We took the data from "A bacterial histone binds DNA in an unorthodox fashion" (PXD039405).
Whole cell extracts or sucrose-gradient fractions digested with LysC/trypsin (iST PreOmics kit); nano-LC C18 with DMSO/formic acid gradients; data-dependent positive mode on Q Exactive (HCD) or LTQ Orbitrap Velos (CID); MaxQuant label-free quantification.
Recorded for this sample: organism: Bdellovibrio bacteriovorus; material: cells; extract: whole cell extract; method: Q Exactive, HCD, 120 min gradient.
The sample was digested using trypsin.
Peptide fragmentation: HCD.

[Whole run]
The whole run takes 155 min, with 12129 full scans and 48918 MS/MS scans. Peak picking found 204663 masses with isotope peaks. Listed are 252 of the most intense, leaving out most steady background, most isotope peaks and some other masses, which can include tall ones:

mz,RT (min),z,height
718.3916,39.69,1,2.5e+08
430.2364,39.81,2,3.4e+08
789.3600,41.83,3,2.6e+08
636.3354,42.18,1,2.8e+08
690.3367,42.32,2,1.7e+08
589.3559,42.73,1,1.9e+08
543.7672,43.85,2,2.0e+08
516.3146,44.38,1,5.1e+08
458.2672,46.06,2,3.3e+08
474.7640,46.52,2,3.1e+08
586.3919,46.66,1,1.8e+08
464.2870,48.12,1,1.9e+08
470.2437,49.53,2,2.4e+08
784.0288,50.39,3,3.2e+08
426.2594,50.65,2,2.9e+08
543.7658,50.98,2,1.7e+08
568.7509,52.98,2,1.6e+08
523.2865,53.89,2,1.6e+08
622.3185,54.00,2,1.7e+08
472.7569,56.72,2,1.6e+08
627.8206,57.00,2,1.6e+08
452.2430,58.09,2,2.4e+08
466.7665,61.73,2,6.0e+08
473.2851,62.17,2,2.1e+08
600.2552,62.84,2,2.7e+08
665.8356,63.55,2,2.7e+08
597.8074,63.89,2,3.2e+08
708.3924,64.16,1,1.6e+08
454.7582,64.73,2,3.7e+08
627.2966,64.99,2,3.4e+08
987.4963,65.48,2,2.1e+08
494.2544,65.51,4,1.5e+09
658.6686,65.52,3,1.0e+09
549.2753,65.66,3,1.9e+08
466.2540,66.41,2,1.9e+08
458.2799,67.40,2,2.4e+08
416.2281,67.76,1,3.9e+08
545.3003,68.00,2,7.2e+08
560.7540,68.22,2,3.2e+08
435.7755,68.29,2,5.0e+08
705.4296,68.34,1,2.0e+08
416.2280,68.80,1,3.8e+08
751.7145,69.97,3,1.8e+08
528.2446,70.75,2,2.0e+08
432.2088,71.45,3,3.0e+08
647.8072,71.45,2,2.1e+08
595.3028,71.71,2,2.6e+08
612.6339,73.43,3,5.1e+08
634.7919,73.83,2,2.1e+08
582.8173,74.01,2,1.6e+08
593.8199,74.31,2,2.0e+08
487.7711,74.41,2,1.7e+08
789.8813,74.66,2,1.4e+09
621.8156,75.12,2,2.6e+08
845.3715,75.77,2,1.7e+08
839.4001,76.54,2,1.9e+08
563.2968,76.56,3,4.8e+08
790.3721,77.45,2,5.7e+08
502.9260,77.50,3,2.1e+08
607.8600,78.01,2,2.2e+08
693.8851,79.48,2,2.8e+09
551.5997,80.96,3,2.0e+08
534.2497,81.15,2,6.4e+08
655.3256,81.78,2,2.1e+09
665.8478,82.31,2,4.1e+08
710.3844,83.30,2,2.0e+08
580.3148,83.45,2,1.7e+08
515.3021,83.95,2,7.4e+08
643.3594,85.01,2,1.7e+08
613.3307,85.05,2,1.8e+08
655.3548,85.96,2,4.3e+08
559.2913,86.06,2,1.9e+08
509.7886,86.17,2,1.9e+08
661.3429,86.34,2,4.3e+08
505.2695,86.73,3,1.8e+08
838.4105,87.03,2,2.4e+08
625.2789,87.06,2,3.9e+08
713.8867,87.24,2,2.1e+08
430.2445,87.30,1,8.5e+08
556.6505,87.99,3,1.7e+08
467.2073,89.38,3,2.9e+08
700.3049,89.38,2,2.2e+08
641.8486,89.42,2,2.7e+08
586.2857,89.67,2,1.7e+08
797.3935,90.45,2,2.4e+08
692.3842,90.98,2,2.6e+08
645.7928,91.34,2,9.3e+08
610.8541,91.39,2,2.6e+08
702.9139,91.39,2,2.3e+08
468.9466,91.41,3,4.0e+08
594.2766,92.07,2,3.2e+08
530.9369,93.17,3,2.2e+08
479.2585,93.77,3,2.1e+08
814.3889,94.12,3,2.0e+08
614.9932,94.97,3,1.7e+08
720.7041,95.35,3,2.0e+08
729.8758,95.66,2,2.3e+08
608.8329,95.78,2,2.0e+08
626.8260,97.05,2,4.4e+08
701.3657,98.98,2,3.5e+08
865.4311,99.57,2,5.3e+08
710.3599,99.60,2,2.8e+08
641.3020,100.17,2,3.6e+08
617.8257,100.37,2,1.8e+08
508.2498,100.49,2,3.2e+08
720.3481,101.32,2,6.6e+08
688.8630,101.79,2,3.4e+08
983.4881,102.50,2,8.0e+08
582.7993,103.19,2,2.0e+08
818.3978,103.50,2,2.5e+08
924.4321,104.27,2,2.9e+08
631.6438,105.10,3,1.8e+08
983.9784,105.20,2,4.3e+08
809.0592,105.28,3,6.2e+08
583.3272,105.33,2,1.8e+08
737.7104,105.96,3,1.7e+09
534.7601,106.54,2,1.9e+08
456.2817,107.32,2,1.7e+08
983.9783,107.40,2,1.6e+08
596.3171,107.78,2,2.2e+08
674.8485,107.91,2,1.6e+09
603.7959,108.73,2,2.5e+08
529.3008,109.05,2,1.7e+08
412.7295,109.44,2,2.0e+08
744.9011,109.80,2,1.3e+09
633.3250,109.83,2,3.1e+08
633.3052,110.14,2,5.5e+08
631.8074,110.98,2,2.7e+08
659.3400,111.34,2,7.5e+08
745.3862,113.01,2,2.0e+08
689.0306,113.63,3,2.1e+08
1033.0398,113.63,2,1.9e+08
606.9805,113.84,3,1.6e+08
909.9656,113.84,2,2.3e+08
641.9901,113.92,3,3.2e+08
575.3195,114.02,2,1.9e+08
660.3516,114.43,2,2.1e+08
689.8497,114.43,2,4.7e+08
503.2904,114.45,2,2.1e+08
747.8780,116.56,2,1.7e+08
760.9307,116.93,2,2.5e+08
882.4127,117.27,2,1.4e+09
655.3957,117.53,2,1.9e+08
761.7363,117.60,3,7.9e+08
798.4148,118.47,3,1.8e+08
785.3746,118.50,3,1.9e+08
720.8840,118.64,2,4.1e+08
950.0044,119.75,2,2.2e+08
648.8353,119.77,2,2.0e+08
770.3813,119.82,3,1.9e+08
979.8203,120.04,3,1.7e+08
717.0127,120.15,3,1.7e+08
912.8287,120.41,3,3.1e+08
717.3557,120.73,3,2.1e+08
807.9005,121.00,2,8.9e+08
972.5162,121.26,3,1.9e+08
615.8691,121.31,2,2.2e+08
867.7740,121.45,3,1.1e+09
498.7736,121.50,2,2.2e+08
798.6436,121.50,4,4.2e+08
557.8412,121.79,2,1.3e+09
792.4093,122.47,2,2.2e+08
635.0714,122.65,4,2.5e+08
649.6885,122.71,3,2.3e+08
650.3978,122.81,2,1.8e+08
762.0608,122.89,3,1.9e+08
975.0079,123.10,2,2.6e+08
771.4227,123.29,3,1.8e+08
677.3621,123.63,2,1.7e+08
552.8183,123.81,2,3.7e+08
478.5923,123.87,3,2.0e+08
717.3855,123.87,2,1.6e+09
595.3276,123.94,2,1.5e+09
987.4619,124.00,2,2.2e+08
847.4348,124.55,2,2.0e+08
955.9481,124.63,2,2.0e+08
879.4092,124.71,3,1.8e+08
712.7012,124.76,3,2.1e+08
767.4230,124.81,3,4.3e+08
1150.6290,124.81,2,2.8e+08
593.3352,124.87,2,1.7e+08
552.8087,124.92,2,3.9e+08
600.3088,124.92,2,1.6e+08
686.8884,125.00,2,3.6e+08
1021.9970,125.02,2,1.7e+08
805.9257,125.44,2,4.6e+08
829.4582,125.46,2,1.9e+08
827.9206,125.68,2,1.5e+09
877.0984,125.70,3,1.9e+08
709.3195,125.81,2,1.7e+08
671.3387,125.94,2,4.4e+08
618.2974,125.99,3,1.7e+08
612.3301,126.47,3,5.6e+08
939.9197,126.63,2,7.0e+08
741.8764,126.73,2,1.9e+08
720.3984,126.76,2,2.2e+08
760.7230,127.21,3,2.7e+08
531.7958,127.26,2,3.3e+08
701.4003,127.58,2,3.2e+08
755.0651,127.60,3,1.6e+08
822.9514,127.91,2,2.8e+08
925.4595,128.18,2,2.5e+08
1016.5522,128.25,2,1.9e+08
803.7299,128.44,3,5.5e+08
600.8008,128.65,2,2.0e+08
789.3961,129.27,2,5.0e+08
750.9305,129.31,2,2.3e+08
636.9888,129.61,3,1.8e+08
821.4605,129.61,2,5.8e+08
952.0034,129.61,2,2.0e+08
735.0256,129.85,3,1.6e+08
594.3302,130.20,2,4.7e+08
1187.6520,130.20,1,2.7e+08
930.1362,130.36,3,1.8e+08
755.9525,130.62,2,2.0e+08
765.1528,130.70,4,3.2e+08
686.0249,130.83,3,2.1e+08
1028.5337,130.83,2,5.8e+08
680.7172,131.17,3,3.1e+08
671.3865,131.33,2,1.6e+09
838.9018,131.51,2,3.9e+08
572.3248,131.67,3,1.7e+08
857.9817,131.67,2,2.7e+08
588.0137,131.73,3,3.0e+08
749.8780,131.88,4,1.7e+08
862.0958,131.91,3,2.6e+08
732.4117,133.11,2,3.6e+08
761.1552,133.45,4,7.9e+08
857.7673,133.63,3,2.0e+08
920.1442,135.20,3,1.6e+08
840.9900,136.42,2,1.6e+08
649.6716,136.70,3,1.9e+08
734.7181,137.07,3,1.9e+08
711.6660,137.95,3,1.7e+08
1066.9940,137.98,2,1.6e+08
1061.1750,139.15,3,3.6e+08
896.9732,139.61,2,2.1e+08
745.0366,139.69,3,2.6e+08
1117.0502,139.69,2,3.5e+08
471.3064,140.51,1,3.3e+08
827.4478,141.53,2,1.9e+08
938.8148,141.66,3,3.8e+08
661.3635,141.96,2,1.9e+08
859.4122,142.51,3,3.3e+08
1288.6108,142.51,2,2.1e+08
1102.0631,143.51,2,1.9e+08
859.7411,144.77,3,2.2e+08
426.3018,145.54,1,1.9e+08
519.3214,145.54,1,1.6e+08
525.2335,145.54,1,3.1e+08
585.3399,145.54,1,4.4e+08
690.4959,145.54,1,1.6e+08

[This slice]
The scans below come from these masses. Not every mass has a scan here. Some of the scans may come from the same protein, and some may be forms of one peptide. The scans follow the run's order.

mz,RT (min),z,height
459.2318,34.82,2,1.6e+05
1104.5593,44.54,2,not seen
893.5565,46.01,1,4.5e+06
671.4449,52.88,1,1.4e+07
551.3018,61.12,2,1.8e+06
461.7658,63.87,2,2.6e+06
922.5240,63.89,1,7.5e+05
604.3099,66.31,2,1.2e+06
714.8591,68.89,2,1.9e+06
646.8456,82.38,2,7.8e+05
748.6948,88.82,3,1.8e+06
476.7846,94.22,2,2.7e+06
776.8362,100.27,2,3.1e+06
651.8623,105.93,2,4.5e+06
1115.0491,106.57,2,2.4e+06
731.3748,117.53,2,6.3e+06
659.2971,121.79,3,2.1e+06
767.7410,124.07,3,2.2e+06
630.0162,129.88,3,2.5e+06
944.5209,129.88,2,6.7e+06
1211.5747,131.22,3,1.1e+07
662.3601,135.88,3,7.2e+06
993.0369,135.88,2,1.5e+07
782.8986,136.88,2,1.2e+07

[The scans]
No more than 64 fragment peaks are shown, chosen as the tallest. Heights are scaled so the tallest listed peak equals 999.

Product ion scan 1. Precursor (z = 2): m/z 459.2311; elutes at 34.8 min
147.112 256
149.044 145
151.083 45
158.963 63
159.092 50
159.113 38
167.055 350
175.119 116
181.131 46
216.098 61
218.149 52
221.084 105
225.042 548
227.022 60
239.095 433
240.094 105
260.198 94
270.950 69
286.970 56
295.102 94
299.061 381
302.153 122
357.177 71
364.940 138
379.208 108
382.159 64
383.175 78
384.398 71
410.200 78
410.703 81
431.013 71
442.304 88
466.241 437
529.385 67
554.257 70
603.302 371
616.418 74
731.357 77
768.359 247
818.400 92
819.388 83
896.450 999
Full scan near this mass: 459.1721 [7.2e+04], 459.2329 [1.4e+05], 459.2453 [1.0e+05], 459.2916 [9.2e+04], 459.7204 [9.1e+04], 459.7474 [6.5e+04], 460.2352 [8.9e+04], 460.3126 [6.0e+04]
Assignment: VSQHSFGR
Conf.: 0.99
Other contenders: none close
Fragment assignments:
  159.11 a2
  175.12 y1
  302.15 y5(2+)
  357.18 y6-H2O(2+)
  379.21 y3
  466.24 y4
  603.30 y5
  731.36 y6

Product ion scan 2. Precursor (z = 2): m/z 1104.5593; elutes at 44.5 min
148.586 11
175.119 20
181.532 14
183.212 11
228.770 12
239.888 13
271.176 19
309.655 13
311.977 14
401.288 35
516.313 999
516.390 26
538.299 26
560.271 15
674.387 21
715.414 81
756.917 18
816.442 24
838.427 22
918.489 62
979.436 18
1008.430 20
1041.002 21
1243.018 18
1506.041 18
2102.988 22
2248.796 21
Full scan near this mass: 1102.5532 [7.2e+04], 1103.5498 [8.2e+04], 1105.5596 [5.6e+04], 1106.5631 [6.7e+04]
Assignment: none found

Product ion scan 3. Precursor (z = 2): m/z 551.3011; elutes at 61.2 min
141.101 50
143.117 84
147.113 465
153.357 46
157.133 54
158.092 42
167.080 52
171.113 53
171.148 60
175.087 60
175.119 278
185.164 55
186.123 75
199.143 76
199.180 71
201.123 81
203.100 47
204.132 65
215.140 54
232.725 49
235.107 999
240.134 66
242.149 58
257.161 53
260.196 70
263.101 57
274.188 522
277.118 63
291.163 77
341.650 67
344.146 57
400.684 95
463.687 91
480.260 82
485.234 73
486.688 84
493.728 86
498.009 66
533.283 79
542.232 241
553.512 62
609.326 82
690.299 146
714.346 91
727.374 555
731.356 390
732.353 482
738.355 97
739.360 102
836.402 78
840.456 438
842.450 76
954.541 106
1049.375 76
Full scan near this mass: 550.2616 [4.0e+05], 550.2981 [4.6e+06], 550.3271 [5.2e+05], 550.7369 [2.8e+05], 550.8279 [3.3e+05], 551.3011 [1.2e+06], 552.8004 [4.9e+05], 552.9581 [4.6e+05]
Assignment: unknown

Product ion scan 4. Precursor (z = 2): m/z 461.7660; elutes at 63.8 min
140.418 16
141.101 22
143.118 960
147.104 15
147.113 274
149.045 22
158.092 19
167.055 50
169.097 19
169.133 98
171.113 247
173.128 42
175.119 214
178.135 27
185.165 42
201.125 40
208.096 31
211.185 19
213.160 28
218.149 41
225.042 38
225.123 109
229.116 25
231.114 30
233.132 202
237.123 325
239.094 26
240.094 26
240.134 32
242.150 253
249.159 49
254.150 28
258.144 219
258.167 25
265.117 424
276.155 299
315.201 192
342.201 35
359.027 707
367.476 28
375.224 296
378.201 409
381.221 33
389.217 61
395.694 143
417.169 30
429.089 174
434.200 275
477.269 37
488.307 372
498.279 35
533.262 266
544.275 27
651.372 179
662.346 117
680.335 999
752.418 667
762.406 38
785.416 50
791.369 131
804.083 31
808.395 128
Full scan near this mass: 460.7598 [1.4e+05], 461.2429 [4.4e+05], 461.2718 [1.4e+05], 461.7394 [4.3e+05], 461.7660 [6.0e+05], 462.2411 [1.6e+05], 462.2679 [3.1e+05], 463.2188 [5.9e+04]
Assignment: AVTYLVEK
Conf.: 0.99
Other contenders: none close
Fragment assignments:
  143.12 a2
  147.11 y1
  171.11 b2
  254.15 b3-H2O
  258.14 y2-H2O
  276.16 y2
  342.20 internal-LVE
  375.22 y3
  378.20 internal-TYL
  477.27 internal-VTYL
  488.31 y4
  651.37 y5
  752.42 y6

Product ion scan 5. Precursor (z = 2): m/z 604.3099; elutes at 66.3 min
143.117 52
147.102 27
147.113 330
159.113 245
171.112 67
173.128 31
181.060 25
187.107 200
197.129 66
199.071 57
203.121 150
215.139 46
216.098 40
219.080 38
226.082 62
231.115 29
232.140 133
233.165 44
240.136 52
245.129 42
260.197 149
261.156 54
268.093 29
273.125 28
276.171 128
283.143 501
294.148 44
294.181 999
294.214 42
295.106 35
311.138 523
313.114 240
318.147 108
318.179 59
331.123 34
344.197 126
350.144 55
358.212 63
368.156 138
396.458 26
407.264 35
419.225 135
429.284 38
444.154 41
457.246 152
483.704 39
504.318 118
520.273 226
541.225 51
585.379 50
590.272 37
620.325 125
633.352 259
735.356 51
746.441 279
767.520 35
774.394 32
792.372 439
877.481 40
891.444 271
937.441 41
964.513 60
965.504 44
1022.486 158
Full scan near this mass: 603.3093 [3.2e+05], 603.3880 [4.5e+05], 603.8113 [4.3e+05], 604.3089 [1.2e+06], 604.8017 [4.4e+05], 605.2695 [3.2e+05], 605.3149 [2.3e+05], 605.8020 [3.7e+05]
Assignment: ENSMLLTTGNK
Conf.: 0.90
Other contenders: none close
Fragment assignments:
  147.11 y1
  216.10 a2
  226.08 b2-H2O
  261.16 y2
  313.11 b3-H2O
  318.18 y3
  331.12 b3
  419.23 y4
  444.15 b4-H2O
  520.27 y5
  633.35 y6
  746.44 y7
  877.48 y8
  964.51 y9

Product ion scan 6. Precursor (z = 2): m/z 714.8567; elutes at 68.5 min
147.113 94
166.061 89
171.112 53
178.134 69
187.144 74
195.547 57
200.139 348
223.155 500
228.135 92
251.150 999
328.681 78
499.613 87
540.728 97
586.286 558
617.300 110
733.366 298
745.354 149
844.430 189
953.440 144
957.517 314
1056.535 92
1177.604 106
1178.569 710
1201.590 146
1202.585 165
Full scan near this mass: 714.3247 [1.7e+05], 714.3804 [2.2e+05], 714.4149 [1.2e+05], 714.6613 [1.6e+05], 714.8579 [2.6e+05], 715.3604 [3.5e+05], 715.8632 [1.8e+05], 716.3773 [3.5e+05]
Assignment: unassigned

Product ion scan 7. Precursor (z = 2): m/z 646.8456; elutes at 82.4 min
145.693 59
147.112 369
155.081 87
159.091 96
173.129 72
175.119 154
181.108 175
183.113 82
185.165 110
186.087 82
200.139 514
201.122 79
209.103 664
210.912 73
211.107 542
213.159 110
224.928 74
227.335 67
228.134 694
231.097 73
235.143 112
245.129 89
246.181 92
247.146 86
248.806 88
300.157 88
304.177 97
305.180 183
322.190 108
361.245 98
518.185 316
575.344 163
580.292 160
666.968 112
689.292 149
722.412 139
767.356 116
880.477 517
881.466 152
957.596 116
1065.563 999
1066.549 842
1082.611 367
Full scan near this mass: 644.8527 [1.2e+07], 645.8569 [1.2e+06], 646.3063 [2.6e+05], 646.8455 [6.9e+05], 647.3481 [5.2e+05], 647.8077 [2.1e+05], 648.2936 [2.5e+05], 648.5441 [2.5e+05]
Assignment: VQGQGTFSELVK
Conf.: 0.99
Other contenders: none close
Fragment assignments:
  147.11 y1
  185.17 internal-LV-CO
  186.09 internal-QG
  200.14 a2
  211.11 b2-NH3
  213.16 internal-LV
  228.13 b2
  246.18 y2
  575.34 y5
  722.41 y6
  880.48 y8
  1065.56 y10

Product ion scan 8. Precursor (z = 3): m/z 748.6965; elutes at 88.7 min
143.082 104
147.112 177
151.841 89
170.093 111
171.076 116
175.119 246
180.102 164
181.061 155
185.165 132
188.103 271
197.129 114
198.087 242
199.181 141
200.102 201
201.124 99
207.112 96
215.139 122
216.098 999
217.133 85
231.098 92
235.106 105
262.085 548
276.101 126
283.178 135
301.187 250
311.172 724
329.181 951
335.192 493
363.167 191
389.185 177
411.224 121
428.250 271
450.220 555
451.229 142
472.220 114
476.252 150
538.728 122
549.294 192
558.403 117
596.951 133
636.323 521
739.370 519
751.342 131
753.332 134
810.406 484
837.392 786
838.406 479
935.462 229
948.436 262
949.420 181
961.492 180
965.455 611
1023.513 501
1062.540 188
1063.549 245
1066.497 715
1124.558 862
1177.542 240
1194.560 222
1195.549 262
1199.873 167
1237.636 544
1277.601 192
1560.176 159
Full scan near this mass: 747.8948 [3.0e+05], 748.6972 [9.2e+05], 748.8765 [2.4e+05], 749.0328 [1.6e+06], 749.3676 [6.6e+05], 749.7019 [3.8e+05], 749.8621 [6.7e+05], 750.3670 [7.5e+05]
Assignment: NTLVYAQLM(ox)QTQNSSVDSTK
Conf.: 0.99
Other contenders: none close
Fragment assignments:
  147.11 y1
  188.10 a2
  197.13 internal-TL-H2O
  198.09 b2-H2O
  200.10 internal-AQ
  207.11 internal-YA-CO
  215.14 internal-TL
  216.10 b2
  235.11 internal-YA
  276.10 internal-M(ox)Q
  301.19 a3
  311.17 b3-H2O
  329.18 b3
  335.19 y3
  363.17 internal-YAQ
  389.19 internal-QLM(ox)
  411.22 b4-NH3
  428.25 b4
  450.22 y4
  476.25 internal-YAQL
  549.29 y5
  636.32 y6
  837.39 y8
  948.44 y9-NH3
  965.46 y9
  1066.50 y10
  1177.54 y11-NH3
  1194.56 y11
  1277.60 y12-CH4SO

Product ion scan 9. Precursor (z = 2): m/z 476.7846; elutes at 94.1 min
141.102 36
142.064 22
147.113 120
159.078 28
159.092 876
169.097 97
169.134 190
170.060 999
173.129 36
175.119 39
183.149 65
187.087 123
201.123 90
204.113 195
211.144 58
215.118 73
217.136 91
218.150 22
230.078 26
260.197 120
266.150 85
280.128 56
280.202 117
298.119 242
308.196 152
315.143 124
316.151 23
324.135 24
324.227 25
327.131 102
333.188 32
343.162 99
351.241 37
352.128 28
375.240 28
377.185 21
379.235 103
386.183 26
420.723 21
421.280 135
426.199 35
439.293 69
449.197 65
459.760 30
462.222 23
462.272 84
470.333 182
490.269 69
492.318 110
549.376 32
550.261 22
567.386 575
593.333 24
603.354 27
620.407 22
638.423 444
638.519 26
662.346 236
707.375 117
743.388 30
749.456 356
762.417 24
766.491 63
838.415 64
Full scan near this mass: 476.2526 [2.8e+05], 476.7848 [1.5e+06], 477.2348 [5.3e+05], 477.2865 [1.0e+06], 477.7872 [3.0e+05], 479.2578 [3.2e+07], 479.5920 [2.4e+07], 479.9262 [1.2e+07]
Assignment: WQAPPILK
Conf.: 0.99
Other contenders: none close
Fragment assignments:
  141.10 internal-AP-CO
  147.11 y1
  159.09 immonium W
  169.10 internal-AP
  183.15 internal-PI-CO
  211.14 internal-PI
  260.20 y2
  266.15 internal-APP
  298.12 b2-NH3
  308.20 internal-PPI
  315.14 b2
  324.23 internal-PIL
  379.24 internal-APPI
  386.18 b3
  421.28 internal-PPIL
  470.33 y4
  567.39 y5
  638.42 y6
  749.46 y7-NH3

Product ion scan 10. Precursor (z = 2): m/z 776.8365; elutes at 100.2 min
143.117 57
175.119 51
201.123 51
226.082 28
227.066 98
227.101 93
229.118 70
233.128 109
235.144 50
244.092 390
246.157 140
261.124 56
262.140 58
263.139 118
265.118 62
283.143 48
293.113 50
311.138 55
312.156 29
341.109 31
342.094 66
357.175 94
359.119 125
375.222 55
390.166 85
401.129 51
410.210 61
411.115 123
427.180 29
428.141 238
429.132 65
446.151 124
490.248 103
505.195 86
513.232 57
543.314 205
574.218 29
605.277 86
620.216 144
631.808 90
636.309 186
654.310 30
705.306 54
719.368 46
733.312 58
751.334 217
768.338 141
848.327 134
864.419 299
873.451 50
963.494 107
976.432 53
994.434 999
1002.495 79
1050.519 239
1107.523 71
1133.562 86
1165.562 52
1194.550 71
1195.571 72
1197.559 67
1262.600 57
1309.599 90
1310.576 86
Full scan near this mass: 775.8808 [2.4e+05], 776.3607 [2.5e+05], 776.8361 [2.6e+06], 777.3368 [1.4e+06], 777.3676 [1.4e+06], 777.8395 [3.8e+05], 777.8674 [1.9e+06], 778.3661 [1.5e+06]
Assignment: DQDSLPEYDDLDK
Conf.: 0.99
Other contenders: none close
Fragment assignments:
  201.12 internal-SL
  226.08 b2-H2O
  227.07 b2-NH3
  227.10 internal-PE
  244.09 b2
  262.14 y2
  265.12 internal-EY-CO
  293.11 internal-EY
  341.11 b3-H2O
  342.09 b3-NH3
  359.12 b3
  375.22 y3
  390.17 internal-PEY
  428.14 b4-H2O
  446.15 b4
  490.25 y4
  505.20 internal-PEYD
  605.28 y5
  620.22 internal-PEYDD
  768.34 y6
  976.43 y8-H2O
  994.43 y8
  1107.52 y9
  1194.55 y10
Probable co-eluting peptide: LDQM(ox)SVIDFQDAR, 2+, precursor 777.37. Ions: y1 175.12, b2 229.12, y2 246.16, b3 357.18, y5 636.31, y6 751.33, y7 864.42, y8 963.49, y9 1050.52, y10 1197.56

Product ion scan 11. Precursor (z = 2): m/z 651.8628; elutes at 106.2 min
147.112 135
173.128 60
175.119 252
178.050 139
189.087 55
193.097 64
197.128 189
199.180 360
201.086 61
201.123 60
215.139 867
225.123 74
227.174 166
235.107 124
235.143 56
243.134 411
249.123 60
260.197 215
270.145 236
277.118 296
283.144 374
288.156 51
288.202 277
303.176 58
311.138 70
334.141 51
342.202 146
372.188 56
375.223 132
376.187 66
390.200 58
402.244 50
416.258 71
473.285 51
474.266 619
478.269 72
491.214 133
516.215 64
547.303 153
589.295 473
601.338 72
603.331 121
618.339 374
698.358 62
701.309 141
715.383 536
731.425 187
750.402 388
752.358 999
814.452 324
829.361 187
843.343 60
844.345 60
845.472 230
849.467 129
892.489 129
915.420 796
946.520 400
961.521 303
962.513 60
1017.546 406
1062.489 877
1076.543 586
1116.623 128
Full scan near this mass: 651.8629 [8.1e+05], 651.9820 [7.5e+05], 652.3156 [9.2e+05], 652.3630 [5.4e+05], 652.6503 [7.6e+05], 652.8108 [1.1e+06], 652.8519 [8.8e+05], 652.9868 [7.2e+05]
Assignment: ILDFVNQAVQR
Conf.: 0.99
Other contenders: none close
Fragment assignments:
  175.12 y1
  199.18 a2
  227.17 b2
  303.18 y2
  342.20 b3
  376.19 internal-LDF
  402.24 y3
  473.29 y4
  601.34 y5
  698.36 y6-NH3
  715.38 y6
  814.45 y7
  961.52 y8
  1076.54 y9

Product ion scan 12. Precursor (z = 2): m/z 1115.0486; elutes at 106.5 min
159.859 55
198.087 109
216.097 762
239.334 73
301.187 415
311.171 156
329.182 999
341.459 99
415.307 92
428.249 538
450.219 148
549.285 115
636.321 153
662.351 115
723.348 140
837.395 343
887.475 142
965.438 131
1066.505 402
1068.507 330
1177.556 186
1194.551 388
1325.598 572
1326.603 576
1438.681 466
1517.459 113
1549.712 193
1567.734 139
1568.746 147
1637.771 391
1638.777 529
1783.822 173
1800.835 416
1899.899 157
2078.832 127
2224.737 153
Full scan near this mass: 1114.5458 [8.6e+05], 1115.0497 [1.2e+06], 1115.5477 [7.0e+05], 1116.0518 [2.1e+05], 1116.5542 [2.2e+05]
Assignment: NTLVYAQLMQTQNSSVDSTK at M+1
Conf.: 0.99
Other contenders: none close
Fragment assignments:
  198.09 b2-H2O
  216.10 b2
  301.19 a3
  311.17 b3-H2O
  329.18 b3
  428.25 b4
  450.22 y4
  549.29 y5
  636.32 y6
  662.35 b6
  723.35 y7
  837.40 y8
  965.44 y9
  1066.51 y10
  1194.55 y11
  1325.60 y12
  1326.60 y12 isotope
  1438.68 y13
  1549.71 y14-NH3
  1637.77 y15
  1638.78 y15 isotope
  1783.82 y16-NH3
  1800.84 y16
  1899.90 y17

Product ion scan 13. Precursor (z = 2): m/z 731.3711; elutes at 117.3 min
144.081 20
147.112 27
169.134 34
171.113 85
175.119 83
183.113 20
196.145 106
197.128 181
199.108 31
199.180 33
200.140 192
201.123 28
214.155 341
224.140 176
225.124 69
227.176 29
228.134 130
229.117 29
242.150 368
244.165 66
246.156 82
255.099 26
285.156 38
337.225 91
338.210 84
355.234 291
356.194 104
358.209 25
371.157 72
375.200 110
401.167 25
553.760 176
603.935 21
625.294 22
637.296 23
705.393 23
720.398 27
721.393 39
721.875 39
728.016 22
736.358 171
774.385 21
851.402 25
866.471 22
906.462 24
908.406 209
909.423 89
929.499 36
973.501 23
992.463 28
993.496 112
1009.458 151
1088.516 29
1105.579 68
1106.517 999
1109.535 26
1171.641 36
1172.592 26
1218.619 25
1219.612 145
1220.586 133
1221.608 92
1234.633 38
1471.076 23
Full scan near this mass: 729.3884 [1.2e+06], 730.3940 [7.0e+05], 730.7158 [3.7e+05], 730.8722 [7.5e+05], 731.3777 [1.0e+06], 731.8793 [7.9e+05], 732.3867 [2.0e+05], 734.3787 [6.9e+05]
Assignment: QLLPTGDVFDEAR at M+1
Conf.: 0.99
Other contenders: none close
Fragment assignments:
  171.11 internal-PT-CO
  175.12 y1
  199.11 internal-PT
  199.18 internal-LL-CO
  214.16 a2
  224.14 b2-H2O
  225.12 b2-NH3
  227.18 internal-LL
  242.15 b2
  246.16 y2
  337.23 b3-H2O
  338.21 b3-NH3
  355.23 b3
  371.16 internal-PTGD
  375.20 y3
  553.76 y10(2+)
  637.30 y5
  721.88 parent-H2O(2+)
  736.36 y6
  908.41 y8
  1009.46 y9
  1106.52 y10

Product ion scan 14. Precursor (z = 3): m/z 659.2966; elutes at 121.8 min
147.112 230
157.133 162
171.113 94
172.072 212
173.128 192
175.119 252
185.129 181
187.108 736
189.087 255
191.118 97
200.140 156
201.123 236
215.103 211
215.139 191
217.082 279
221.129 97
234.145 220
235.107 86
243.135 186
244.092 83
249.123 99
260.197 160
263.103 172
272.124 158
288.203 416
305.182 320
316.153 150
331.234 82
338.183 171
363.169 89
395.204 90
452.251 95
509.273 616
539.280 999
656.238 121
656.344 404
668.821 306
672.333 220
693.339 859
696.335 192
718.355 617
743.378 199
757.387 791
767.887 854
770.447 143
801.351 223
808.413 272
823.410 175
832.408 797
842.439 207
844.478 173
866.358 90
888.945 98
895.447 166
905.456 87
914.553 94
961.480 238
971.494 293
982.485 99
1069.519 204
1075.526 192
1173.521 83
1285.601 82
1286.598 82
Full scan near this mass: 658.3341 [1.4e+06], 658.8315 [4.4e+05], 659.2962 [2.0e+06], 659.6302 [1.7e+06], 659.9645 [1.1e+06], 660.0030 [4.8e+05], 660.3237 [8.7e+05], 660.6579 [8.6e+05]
Assignment: NGSGADGNLDNGFTFGFASK
Conf.: 0.99
Other contenders: none close
Fragment assignments:
  147.11 y1
  172.07 b2
  234.15 y2
  244.09 internal-GAD
  305.18 y3
  363.17 internal-GFAS
  452.25 y4
  509.27 y5
  656.34 y6
  757.39 y7
  961.48 y9
  1075.53 y10
  1173.52 y11-NH3
  1286.60 y12-NH3
Probable co-eluting peptide: DVGAYALSESSSGSDAFALK, 3+, precursor 658.98. Ions: b2 215.10, y2 260.20, b3 272.12, y3 331.23, y9 895.45, y10 982.49, y11 1069.52

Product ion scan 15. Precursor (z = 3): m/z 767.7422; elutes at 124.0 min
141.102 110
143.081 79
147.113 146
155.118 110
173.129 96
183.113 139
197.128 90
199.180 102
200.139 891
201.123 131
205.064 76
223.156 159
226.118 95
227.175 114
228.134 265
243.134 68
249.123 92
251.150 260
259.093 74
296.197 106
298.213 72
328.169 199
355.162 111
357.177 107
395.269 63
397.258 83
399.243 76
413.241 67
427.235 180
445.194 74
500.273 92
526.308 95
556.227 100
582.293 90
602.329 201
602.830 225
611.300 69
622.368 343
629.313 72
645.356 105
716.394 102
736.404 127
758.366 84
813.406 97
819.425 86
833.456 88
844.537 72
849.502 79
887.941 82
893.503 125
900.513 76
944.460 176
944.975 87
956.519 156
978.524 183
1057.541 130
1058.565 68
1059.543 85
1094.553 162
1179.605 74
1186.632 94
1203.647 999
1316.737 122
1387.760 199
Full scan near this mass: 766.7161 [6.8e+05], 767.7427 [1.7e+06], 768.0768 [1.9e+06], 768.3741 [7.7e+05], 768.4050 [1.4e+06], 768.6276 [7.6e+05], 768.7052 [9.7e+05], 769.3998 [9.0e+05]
Assignment: NIEESDLLALPQELNPQHIK
Conf.: 0.99
Other contenders: none close
Fragment assignments:
  147.11 y1
  199.18 internal-LL-CO
  200.14 a2
  223.16 internal-HI-CO
  226.12 internal-PQ
  227.18 internal-LL
  228.13 b2
  243.13 internal-IE
  251.15 internal-HI
  259.09 internal-EE
  298.21 internal-LLA
  355.16 internal-PQE
  357.18 b3
  395.27 internal-LALP
  397.26 y3
  413.24 internal-DLLA
  445.19 internal-ESDL
  556.23 b5-NH3
  582.29 internal-PQELN
  602.33 y10(2+)
  602.83 y10(2+) isotope
  622.37 y5
  736.40 y6
  849.50 y7
  978.52 y8
  1186.63 y10-NH3
  1203.65 y10
  1316.74 y11
  1387.76 y12

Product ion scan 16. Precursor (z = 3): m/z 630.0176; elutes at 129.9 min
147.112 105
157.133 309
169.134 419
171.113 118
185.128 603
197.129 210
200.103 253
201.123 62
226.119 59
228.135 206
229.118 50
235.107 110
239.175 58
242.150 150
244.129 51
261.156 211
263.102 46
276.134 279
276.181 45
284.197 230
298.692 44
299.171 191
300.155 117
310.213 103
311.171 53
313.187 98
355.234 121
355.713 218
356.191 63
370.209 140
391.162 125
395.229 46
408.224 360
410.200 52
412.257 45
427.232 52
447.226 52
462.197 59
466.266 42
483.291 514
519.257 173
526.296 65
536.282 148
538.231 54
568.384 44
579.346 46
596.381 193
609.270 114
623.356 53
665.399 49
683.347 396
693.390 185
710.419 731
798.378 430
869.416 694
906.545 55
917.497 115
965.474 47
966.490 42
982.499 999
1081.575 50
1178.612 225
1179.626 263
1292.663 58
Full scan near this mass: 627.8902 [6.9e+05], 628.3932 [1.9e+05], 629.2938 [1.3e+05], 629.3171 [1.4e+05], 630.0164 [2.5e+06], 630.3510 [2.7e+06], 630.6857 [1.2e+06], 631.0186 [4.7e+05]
Assignment: IAVAQINPVLADFQFNK
Conf.: 0.99
Other contenders: none close
Fragment assignments:
  147.11 y1
  157.13 a2
  169.13 internal-PV-CO
  171.11 internal-AV
  185.13 b2
  197.13 internal-PV
  200.10 internal-AQ
  228.14 internal-IN
  235.11 internal-DF-CO
  242.15 internal-QI
  244.13 y2-NH3
  261.16 y2
  263.10 internal-DF
  276.13 internal-FQ
  284.20 b3
  299.17 internal-VAQ
  300.16 internal-LAD
  310.21 internal-PVL
  311.17 internal-NPV
  313.19 internal-AQI
  355.23 b4
  356.19 internal-QIN
  370.21 internal-AVAQ
  391.16 internal-DFQ
  408.22 y3
  412.26 internal-VAQI
  427.23 internal-AQIN
  447.23 internal-LADF
  462.20 internal-ADFQ
  466.27 b5-NH3
  483.29 b5
  519.26 y4-NH3
  536.28 y4
  538.23 internal-DFQF
  568.38 a6
  579.35 b6-NH3
  596.38 b6
  683.35 y5
  693.39 b7-NH3
  710.42 b7
  798.38 y6
  869.42 y7
  906.55 b9
  965.47 y8-NH3
  982.50 y8
  1081.58 y9
  1178.61 y10
  1292.66 y11

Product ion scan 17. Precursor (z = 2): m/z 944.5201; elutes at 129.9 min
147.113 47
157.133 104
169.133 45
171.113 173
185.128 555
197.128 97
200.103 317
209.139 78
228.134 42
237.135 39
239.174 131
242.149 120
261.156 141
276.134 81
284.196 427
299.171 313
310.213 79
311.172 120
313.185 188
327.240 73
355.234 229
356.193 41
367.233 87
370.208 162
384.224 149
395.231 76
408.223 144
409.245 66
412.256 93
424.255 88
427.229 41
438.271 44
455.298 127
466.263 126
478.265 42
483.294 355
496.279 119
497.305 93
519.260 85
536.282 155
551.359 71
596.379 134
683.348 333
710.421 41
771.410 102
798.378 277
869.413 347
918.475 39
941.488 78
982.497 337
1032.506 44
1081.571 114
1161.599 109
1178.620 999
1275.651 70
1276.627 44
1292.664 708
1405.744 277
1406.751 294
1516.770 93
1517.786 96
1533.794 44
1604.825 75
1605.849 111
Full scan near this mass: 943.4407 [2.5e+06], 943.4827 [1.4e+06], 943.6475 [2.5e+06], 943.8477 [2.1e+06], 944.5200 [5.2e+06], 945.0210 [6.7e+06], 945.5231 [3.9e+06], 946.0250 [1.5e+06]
The same neutral mass as scan 16, at another charge and at about the same time. The peaks in common include that scan's y4, y5, y6, y7, y8, y9, y10 and y11.
Assignment: IAVAQINPVLADFQFNK
Conf.: 0.99
Other contenders: none close
Fragment assignments:
  147.11 y1
  157.13 a2
  169.13 internal-PV-CO
  171.11 internal-AV
  185.13 b2
  197.13 internal-PV
  200.10 internal-AQ
  228.13 internal-IN
  242.15 internal-QI
  261.16 y2
  276.13 internal-FQ
  284.20 b3
  299.17 internal-VAQ
  310.21 internal-PVL
  311.17 internal-NPV
  313.19 internal-AQI
  327.24 a4
  355.23 b4
  356.19 internal-QIN
  370.21 internal-AVAQ
  408.22 y3
  412.26 internal-VAQI
  424.26 internal-INPV
  427.23 internal-AQIN
  455.30 a5
  466.26 b5-NH3
  483.29 b5
  496.28 internal-PVLAD
  519.26 y4-NH3
  536.28 y4
  596.38 b6
  683.35 y5
  710.42 b7
  798.38 y6
  869.41 y7
  982.50 y8
  1081.57 y9
  1161.60 y10-NH3
  1178.62 y10
  1275.65 y11-NH3
  1292.66 y11
  1405.74 y12
  1406.75 y12 isotope
  1516.77 y13-NH3
  1517.79 y13-NH3 isotope
  1533.79 y13
  1604.83 y14

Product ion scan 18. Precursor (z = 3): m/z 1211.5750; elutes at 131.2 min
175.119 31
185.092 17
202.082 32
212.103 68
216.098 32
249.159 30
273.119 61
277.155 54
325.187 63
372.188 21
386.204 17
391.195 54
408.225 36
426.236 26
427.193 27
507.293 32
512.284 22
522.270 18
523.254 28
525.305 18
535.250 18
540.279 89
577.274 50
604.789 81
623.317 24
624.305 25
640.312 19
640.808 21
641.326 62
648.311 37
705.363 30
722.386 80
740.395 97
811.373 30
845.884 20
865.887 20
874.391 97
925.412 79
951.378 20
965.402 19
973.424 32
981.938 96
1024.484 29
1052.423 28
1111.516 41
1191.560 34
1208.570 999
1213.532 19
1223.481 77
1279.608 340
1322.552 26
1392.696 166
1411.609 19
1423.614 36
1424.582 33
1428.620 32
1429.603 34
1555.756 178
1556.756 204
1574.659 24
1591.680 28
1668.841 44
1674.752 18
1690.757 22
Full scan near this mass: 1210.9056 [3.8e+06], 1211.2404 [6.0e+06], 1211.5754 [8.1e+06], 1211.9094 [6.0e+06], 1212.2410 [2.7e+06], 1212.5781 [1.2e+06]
Assignment: TNPNLTVGNSADDEYVSNAIYLAPSVNYAWSER at M+2
Conf.: 0.99
Other contenders: none close
Fragment assignments:
  175.12 y1
  185.09 internal-PS
  202.08 internal-NS
  212.10 internal-NP
  216.10 b2
  249.16 internal-IY-CO
  273.12 internal-NSA
  277.16 internal-IY
  325.19 internal-PNL
  372.19 internal-TVGN
  386.20 internal-SNAI
  391.20 y3
  426.24 internal-PNLT
  427.19 b4
  512.28 a5
  522.27 b5-H2O
  523.25 b5-NH3
  525.31 internal-PNLTV
  540.28 b5
  577.27 y4
  604.79 y10(2+)
  623.32 b6-H2O
  624.31 b6-NH3
  640.31 y11(2+)
  640.81 y11(2+) isotope
  641.33 b6
  648.31 y5
  722.39 b7-H2O
  740.40 b7
  811.37 y6
  925.41 y7
  1024.48 y8
  1111.52 y9
  1208.57 y10
  1279.61 y11
  1392.70 y12
  1411.61 b14-NH3
  1428.62 b14
  1555.76 y13
  1556.76 y13 isotope
  1574.66 b15-NH3
  1591.68 b15
  1668.84 y14
  1690.76 b16

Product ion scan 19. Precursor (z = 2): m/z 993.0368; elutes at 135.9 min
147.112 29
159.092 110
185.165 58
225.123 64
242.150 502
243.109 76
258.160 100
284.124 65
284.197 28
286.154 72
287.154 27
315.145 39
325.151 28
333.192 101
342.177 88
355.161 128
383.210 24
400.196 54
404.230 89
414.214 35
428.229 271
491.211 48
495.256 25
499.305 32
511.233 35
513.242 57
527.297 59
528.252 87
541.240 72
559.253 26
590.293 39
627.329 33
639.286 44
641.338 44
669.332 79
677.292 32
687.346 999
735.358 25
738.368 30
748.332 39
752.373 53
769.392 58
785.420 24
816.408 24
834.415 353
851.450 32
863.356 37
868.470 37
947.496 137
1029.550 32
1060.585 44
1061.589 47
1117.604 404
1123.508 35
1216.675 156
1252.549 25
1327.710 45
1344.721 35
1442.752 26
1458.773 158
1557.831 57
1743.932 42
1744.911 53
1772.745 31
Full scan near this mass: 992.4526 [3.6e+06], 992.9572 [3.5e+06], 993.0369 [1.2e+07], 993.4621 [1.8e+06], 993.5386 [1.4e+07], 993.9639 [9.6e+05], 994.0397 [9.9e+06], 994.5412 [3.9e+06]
Assignment: IQWVNQVGLLFPGEAWK
Conf.: 0.99
Other contenders: none close
Fragment assignments:
  147.11 y1
  159.09 immonium W
  225.12 b2-NH3
  242.15 b2
  243.11 internal-NQ
  258.16 internal-WV-CO
  284.12 internal-PGE
  284.20 internal-GLL
  286.15 internal-WV
  315.15 internal-QW
  333.19 y2
  342.18 internal-VNQ
  355.16 internal-PGEA
  400.20 internal-WVN
  404.23 y3
  414.21 internal-QWV
  428.23 b3
  499.31 a4
  527.30 b4
  528.25 internal-QWVN
  541.24 internal-PGEAW
  590.29 y5
  641.34 b5
  669.33 y6-H2O
  687.35 y6
  752.37 b6-NH3
  769.39 b6
  816.41 y7-H2O
  834.42 y7
  851.45 b7-NH3
  868.47 b7
  947.50 y8
  1060.59 y9
  1061.59 y9 isotope
  1117.60 y10
  1216.68 y11
  1327.71 y12-NH3
  1344.72 y12
  1458.77 y13
  1557.83 y14
  1743.93 y15
Probable co-eluting peptide: VIGGFEEEFLDAWNDDK, 2+, precursor 992.45. Ions: y4 491.21, y5 677.29, y7 863.36, y9 1123.51, y10 1252.55

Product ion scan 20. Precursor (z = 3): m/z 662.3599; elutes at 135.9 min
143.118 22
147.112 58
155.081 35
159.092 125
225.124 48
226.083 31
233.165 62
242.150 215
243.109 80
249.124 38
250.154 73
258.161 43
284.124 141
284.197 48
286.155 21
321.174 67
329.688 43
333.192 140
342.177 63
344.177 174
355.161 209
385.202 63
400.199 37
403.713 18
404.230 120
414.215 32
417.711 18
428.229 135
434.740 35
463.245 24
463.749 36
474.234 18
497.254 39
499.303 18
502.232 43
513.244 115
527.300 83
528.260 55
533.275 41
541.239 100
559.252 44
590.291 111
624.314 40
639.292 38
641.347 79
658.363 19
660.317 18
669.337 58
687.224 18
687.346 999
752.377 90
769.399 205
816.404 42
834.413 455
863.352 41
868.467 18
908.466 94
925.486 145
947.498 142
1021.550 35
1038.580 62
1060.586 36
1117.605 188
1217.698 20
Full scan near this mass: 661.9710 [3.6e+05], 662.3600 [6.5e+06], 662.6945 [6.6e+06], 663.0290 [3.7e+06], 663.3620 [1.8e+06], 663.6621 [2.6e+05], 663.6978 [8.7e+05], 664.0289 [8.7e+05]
The same neutral mass as scan 19, in a different charge state and at about the same time. Recurring here: scan 19's y2, y3, y5, y6, y7, y8, y9 and y10.
Assignment: IQWVNQVGLLFPGEAWK
Conf.: 0.99
Other contenders: none close
Fragment assignments:
  147.11 y1
  155.08 internal-PG
  159.09 immonium W
  225.12 b2-NH3
  242.15 b2
  243.11 internal-NQ
  258.16 internal-WV-CO
  284.12 internal-PGE
  284.20 internal-GLL
  286.16 internal-WV
  333.19 y2
  342.18 internal-VNQ
  344.18 y6(2+)
  355.16 internal-PGEA
  400.20 internal-WVN
  404.23 y3
  414.22 internal-QWV
  417.71 y7(2+)
  428.23 b3
  499.30 a4
  527.30 b4
  528.26 internal-QWVN
  533.28 y4
  541.24 internal-PGEAW
  590.29 y5
  624.31 b5-NH3
  641.35 b5
  669.34 y6-H2O
  687.35 y6
  752.38 b6-NH3
  769.40 b6
  816.40 y7-H2O
  834.41 y7
  868.47 b7
  908.47 b8-NH3
  925.49 b8
  947.50 y8
  1021.55 b9-NH3
  1038.58 b9
  1060.59 y9
  1117.61 y10

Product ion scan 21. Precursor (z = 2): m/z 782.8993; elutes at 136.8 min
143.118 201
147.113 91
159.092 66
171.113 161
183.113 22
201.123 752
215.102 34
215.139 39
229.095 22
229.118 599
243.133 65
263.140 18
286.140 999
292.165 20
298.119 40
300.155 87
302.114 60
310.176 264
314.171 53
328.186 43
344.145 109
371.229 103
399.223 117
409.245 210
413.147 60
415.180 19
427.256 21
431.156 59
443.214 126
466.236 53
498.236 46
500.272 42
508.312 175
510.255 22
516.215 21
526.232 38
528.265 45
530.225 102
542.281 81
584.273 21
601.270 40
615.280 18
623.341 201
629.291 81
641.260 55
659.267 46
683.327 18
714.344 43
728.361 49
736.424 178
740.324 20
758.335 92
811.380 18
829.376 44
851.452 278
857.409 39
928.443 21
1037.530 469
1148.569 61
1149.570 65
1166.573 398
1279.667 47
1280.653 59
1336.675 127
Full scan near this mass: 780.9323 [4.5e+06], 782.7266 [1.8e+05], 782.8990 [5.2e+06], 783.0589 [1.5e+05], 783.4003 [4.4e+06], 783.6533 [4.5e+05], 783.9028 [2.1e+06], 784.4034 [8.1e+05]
Assignment: DLGLEWDIDVVYK
Conf.: 0.99
Other contenders: none close
Fragment assignments:
  143.12 internal-LG-CO
  147.11 y1
  159.09 immonium W
  171.11 internal-LG
  201.12 a2
  215.10 internal-DV
  215.14 internal-LE-CO
  229.12 b2
  243.13 internal-LE
  263.14 internal-VY
  286.14 b3
  292.17 y2-H2O
  300.16 internal-GLE
  302.11 internal-WD
  310.18 y2
  314.17 internal-DVV
  328.19 internal-IDV
  344.15 internal-DID
  371.23 a4
  399.22 b4
  409.25 y3
  413.15 internal-EWD-H2O
  427.26 internal-IDVV
  431.16 internal-EWD
  443.21 internal-DIDV
  500.27 a5
  508.31 y4
  510.26 b5-H2O
  528.27 b5
  530.23 internal-WDID
  623.34 y5
  714.34 b6
  736.42 y6
  829.38 b7
  851.45 y7
  1037.53 y8
  1148.57 y9-H2O
  1149.57 y9-H2O isotope
  1166.57 y9
  1279.67 y10
  1336.68 y11

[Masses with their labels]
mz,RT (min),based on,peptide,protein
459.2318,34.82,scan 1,VSQHSFGR,nadE
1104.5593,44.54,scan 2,unassigned,-
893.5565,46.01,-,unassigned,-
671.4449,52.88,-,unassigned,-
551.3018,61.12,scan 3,unassigned,-
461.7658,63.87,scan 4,AVTYLVEK,nadE
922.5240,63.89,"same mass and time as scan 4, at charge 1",AVTYLVEK,nadE
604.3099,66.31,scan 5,ENSMLLTTGNK,nadE
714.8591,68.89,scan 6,unassigned,-
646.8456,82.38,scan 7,VQGQGTFSELVK,ABC-type multidrug transporter with fused ATPase and permease domains (Q6MK31)
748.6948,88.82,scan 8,NTLVYAQLM(ox)QTQNSSVDSTK,Alginate export domain-containing protein (Q6MI29)
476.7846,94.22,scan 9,WQAPPILK,nadE
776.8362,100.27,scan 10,DQDSLPEYDDLDK,nadE
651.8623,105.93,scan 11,ILDFVNQAVQR,nadE
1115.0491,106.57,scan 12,NTLVYAQLMQTQNSSVDSTK at M+1,Alginate export domain-containing protein (Q6MI29)
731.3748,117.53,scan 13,QLLPTGDVFDEAR at M+1,nadE
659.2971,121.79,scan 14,NGSGADGNLDNGFTFGFASK,Alginate export domain-containing protein (Q6MI29)
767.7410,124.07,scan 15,NIEESDLLALPQELNPQHIK,ABC-type multidrug transporter with fused ATPase and permease domains (Q6MK31)
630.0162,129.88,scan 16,IAVAQINPVLADFQFNK,nadE
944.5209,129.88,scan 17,IAVAQINPVLADFQFNK,nadE
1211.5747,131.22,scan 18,TNPNLTVGNSADDEYVSNAIYLAPSVNYAWSER at M+2,Alginate export domain-containing protein (Q6MI29)
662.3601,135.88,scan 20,IQWVNQVGLLFPGEAWK,Alginate export domain-containing protein (Q6MI29)
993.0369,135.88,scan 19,IQWVNQVGLLFPGEAWK,Alginate export domain-containing protein (Q6MI29)
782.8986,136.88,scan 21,DLGLEWDIDVVYK,Alginate export domain-containing protein (Q6MI29)

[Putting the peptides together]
- Scans 1, 4, 5, 9, 10, 11, 13, 16 and 17: 8 peptides of Glutamine-dependent NAD(+) synthetase (nadE, Q6MGT5). These scans cover residues 3-19, 22-32, 114-126, 396-406, 468-488 and 512-527 of its 540 residues.
- Scans 7 and 15: 2 peptides of ABC-type multidrug transporter with fused ATPase and permease domains (Bd2583, Q6MK31). These scans cover residues 23-42 and 589-600 of its 1228 residues.
- Scans 8, 12, 14, 18, 19, 20 and 21: 5 peptides of Alginate export domain-containing protein (Bd3348, Q6MI29). These scans cover residues 361-393, 398-430 and 435-471 of its 476 residues.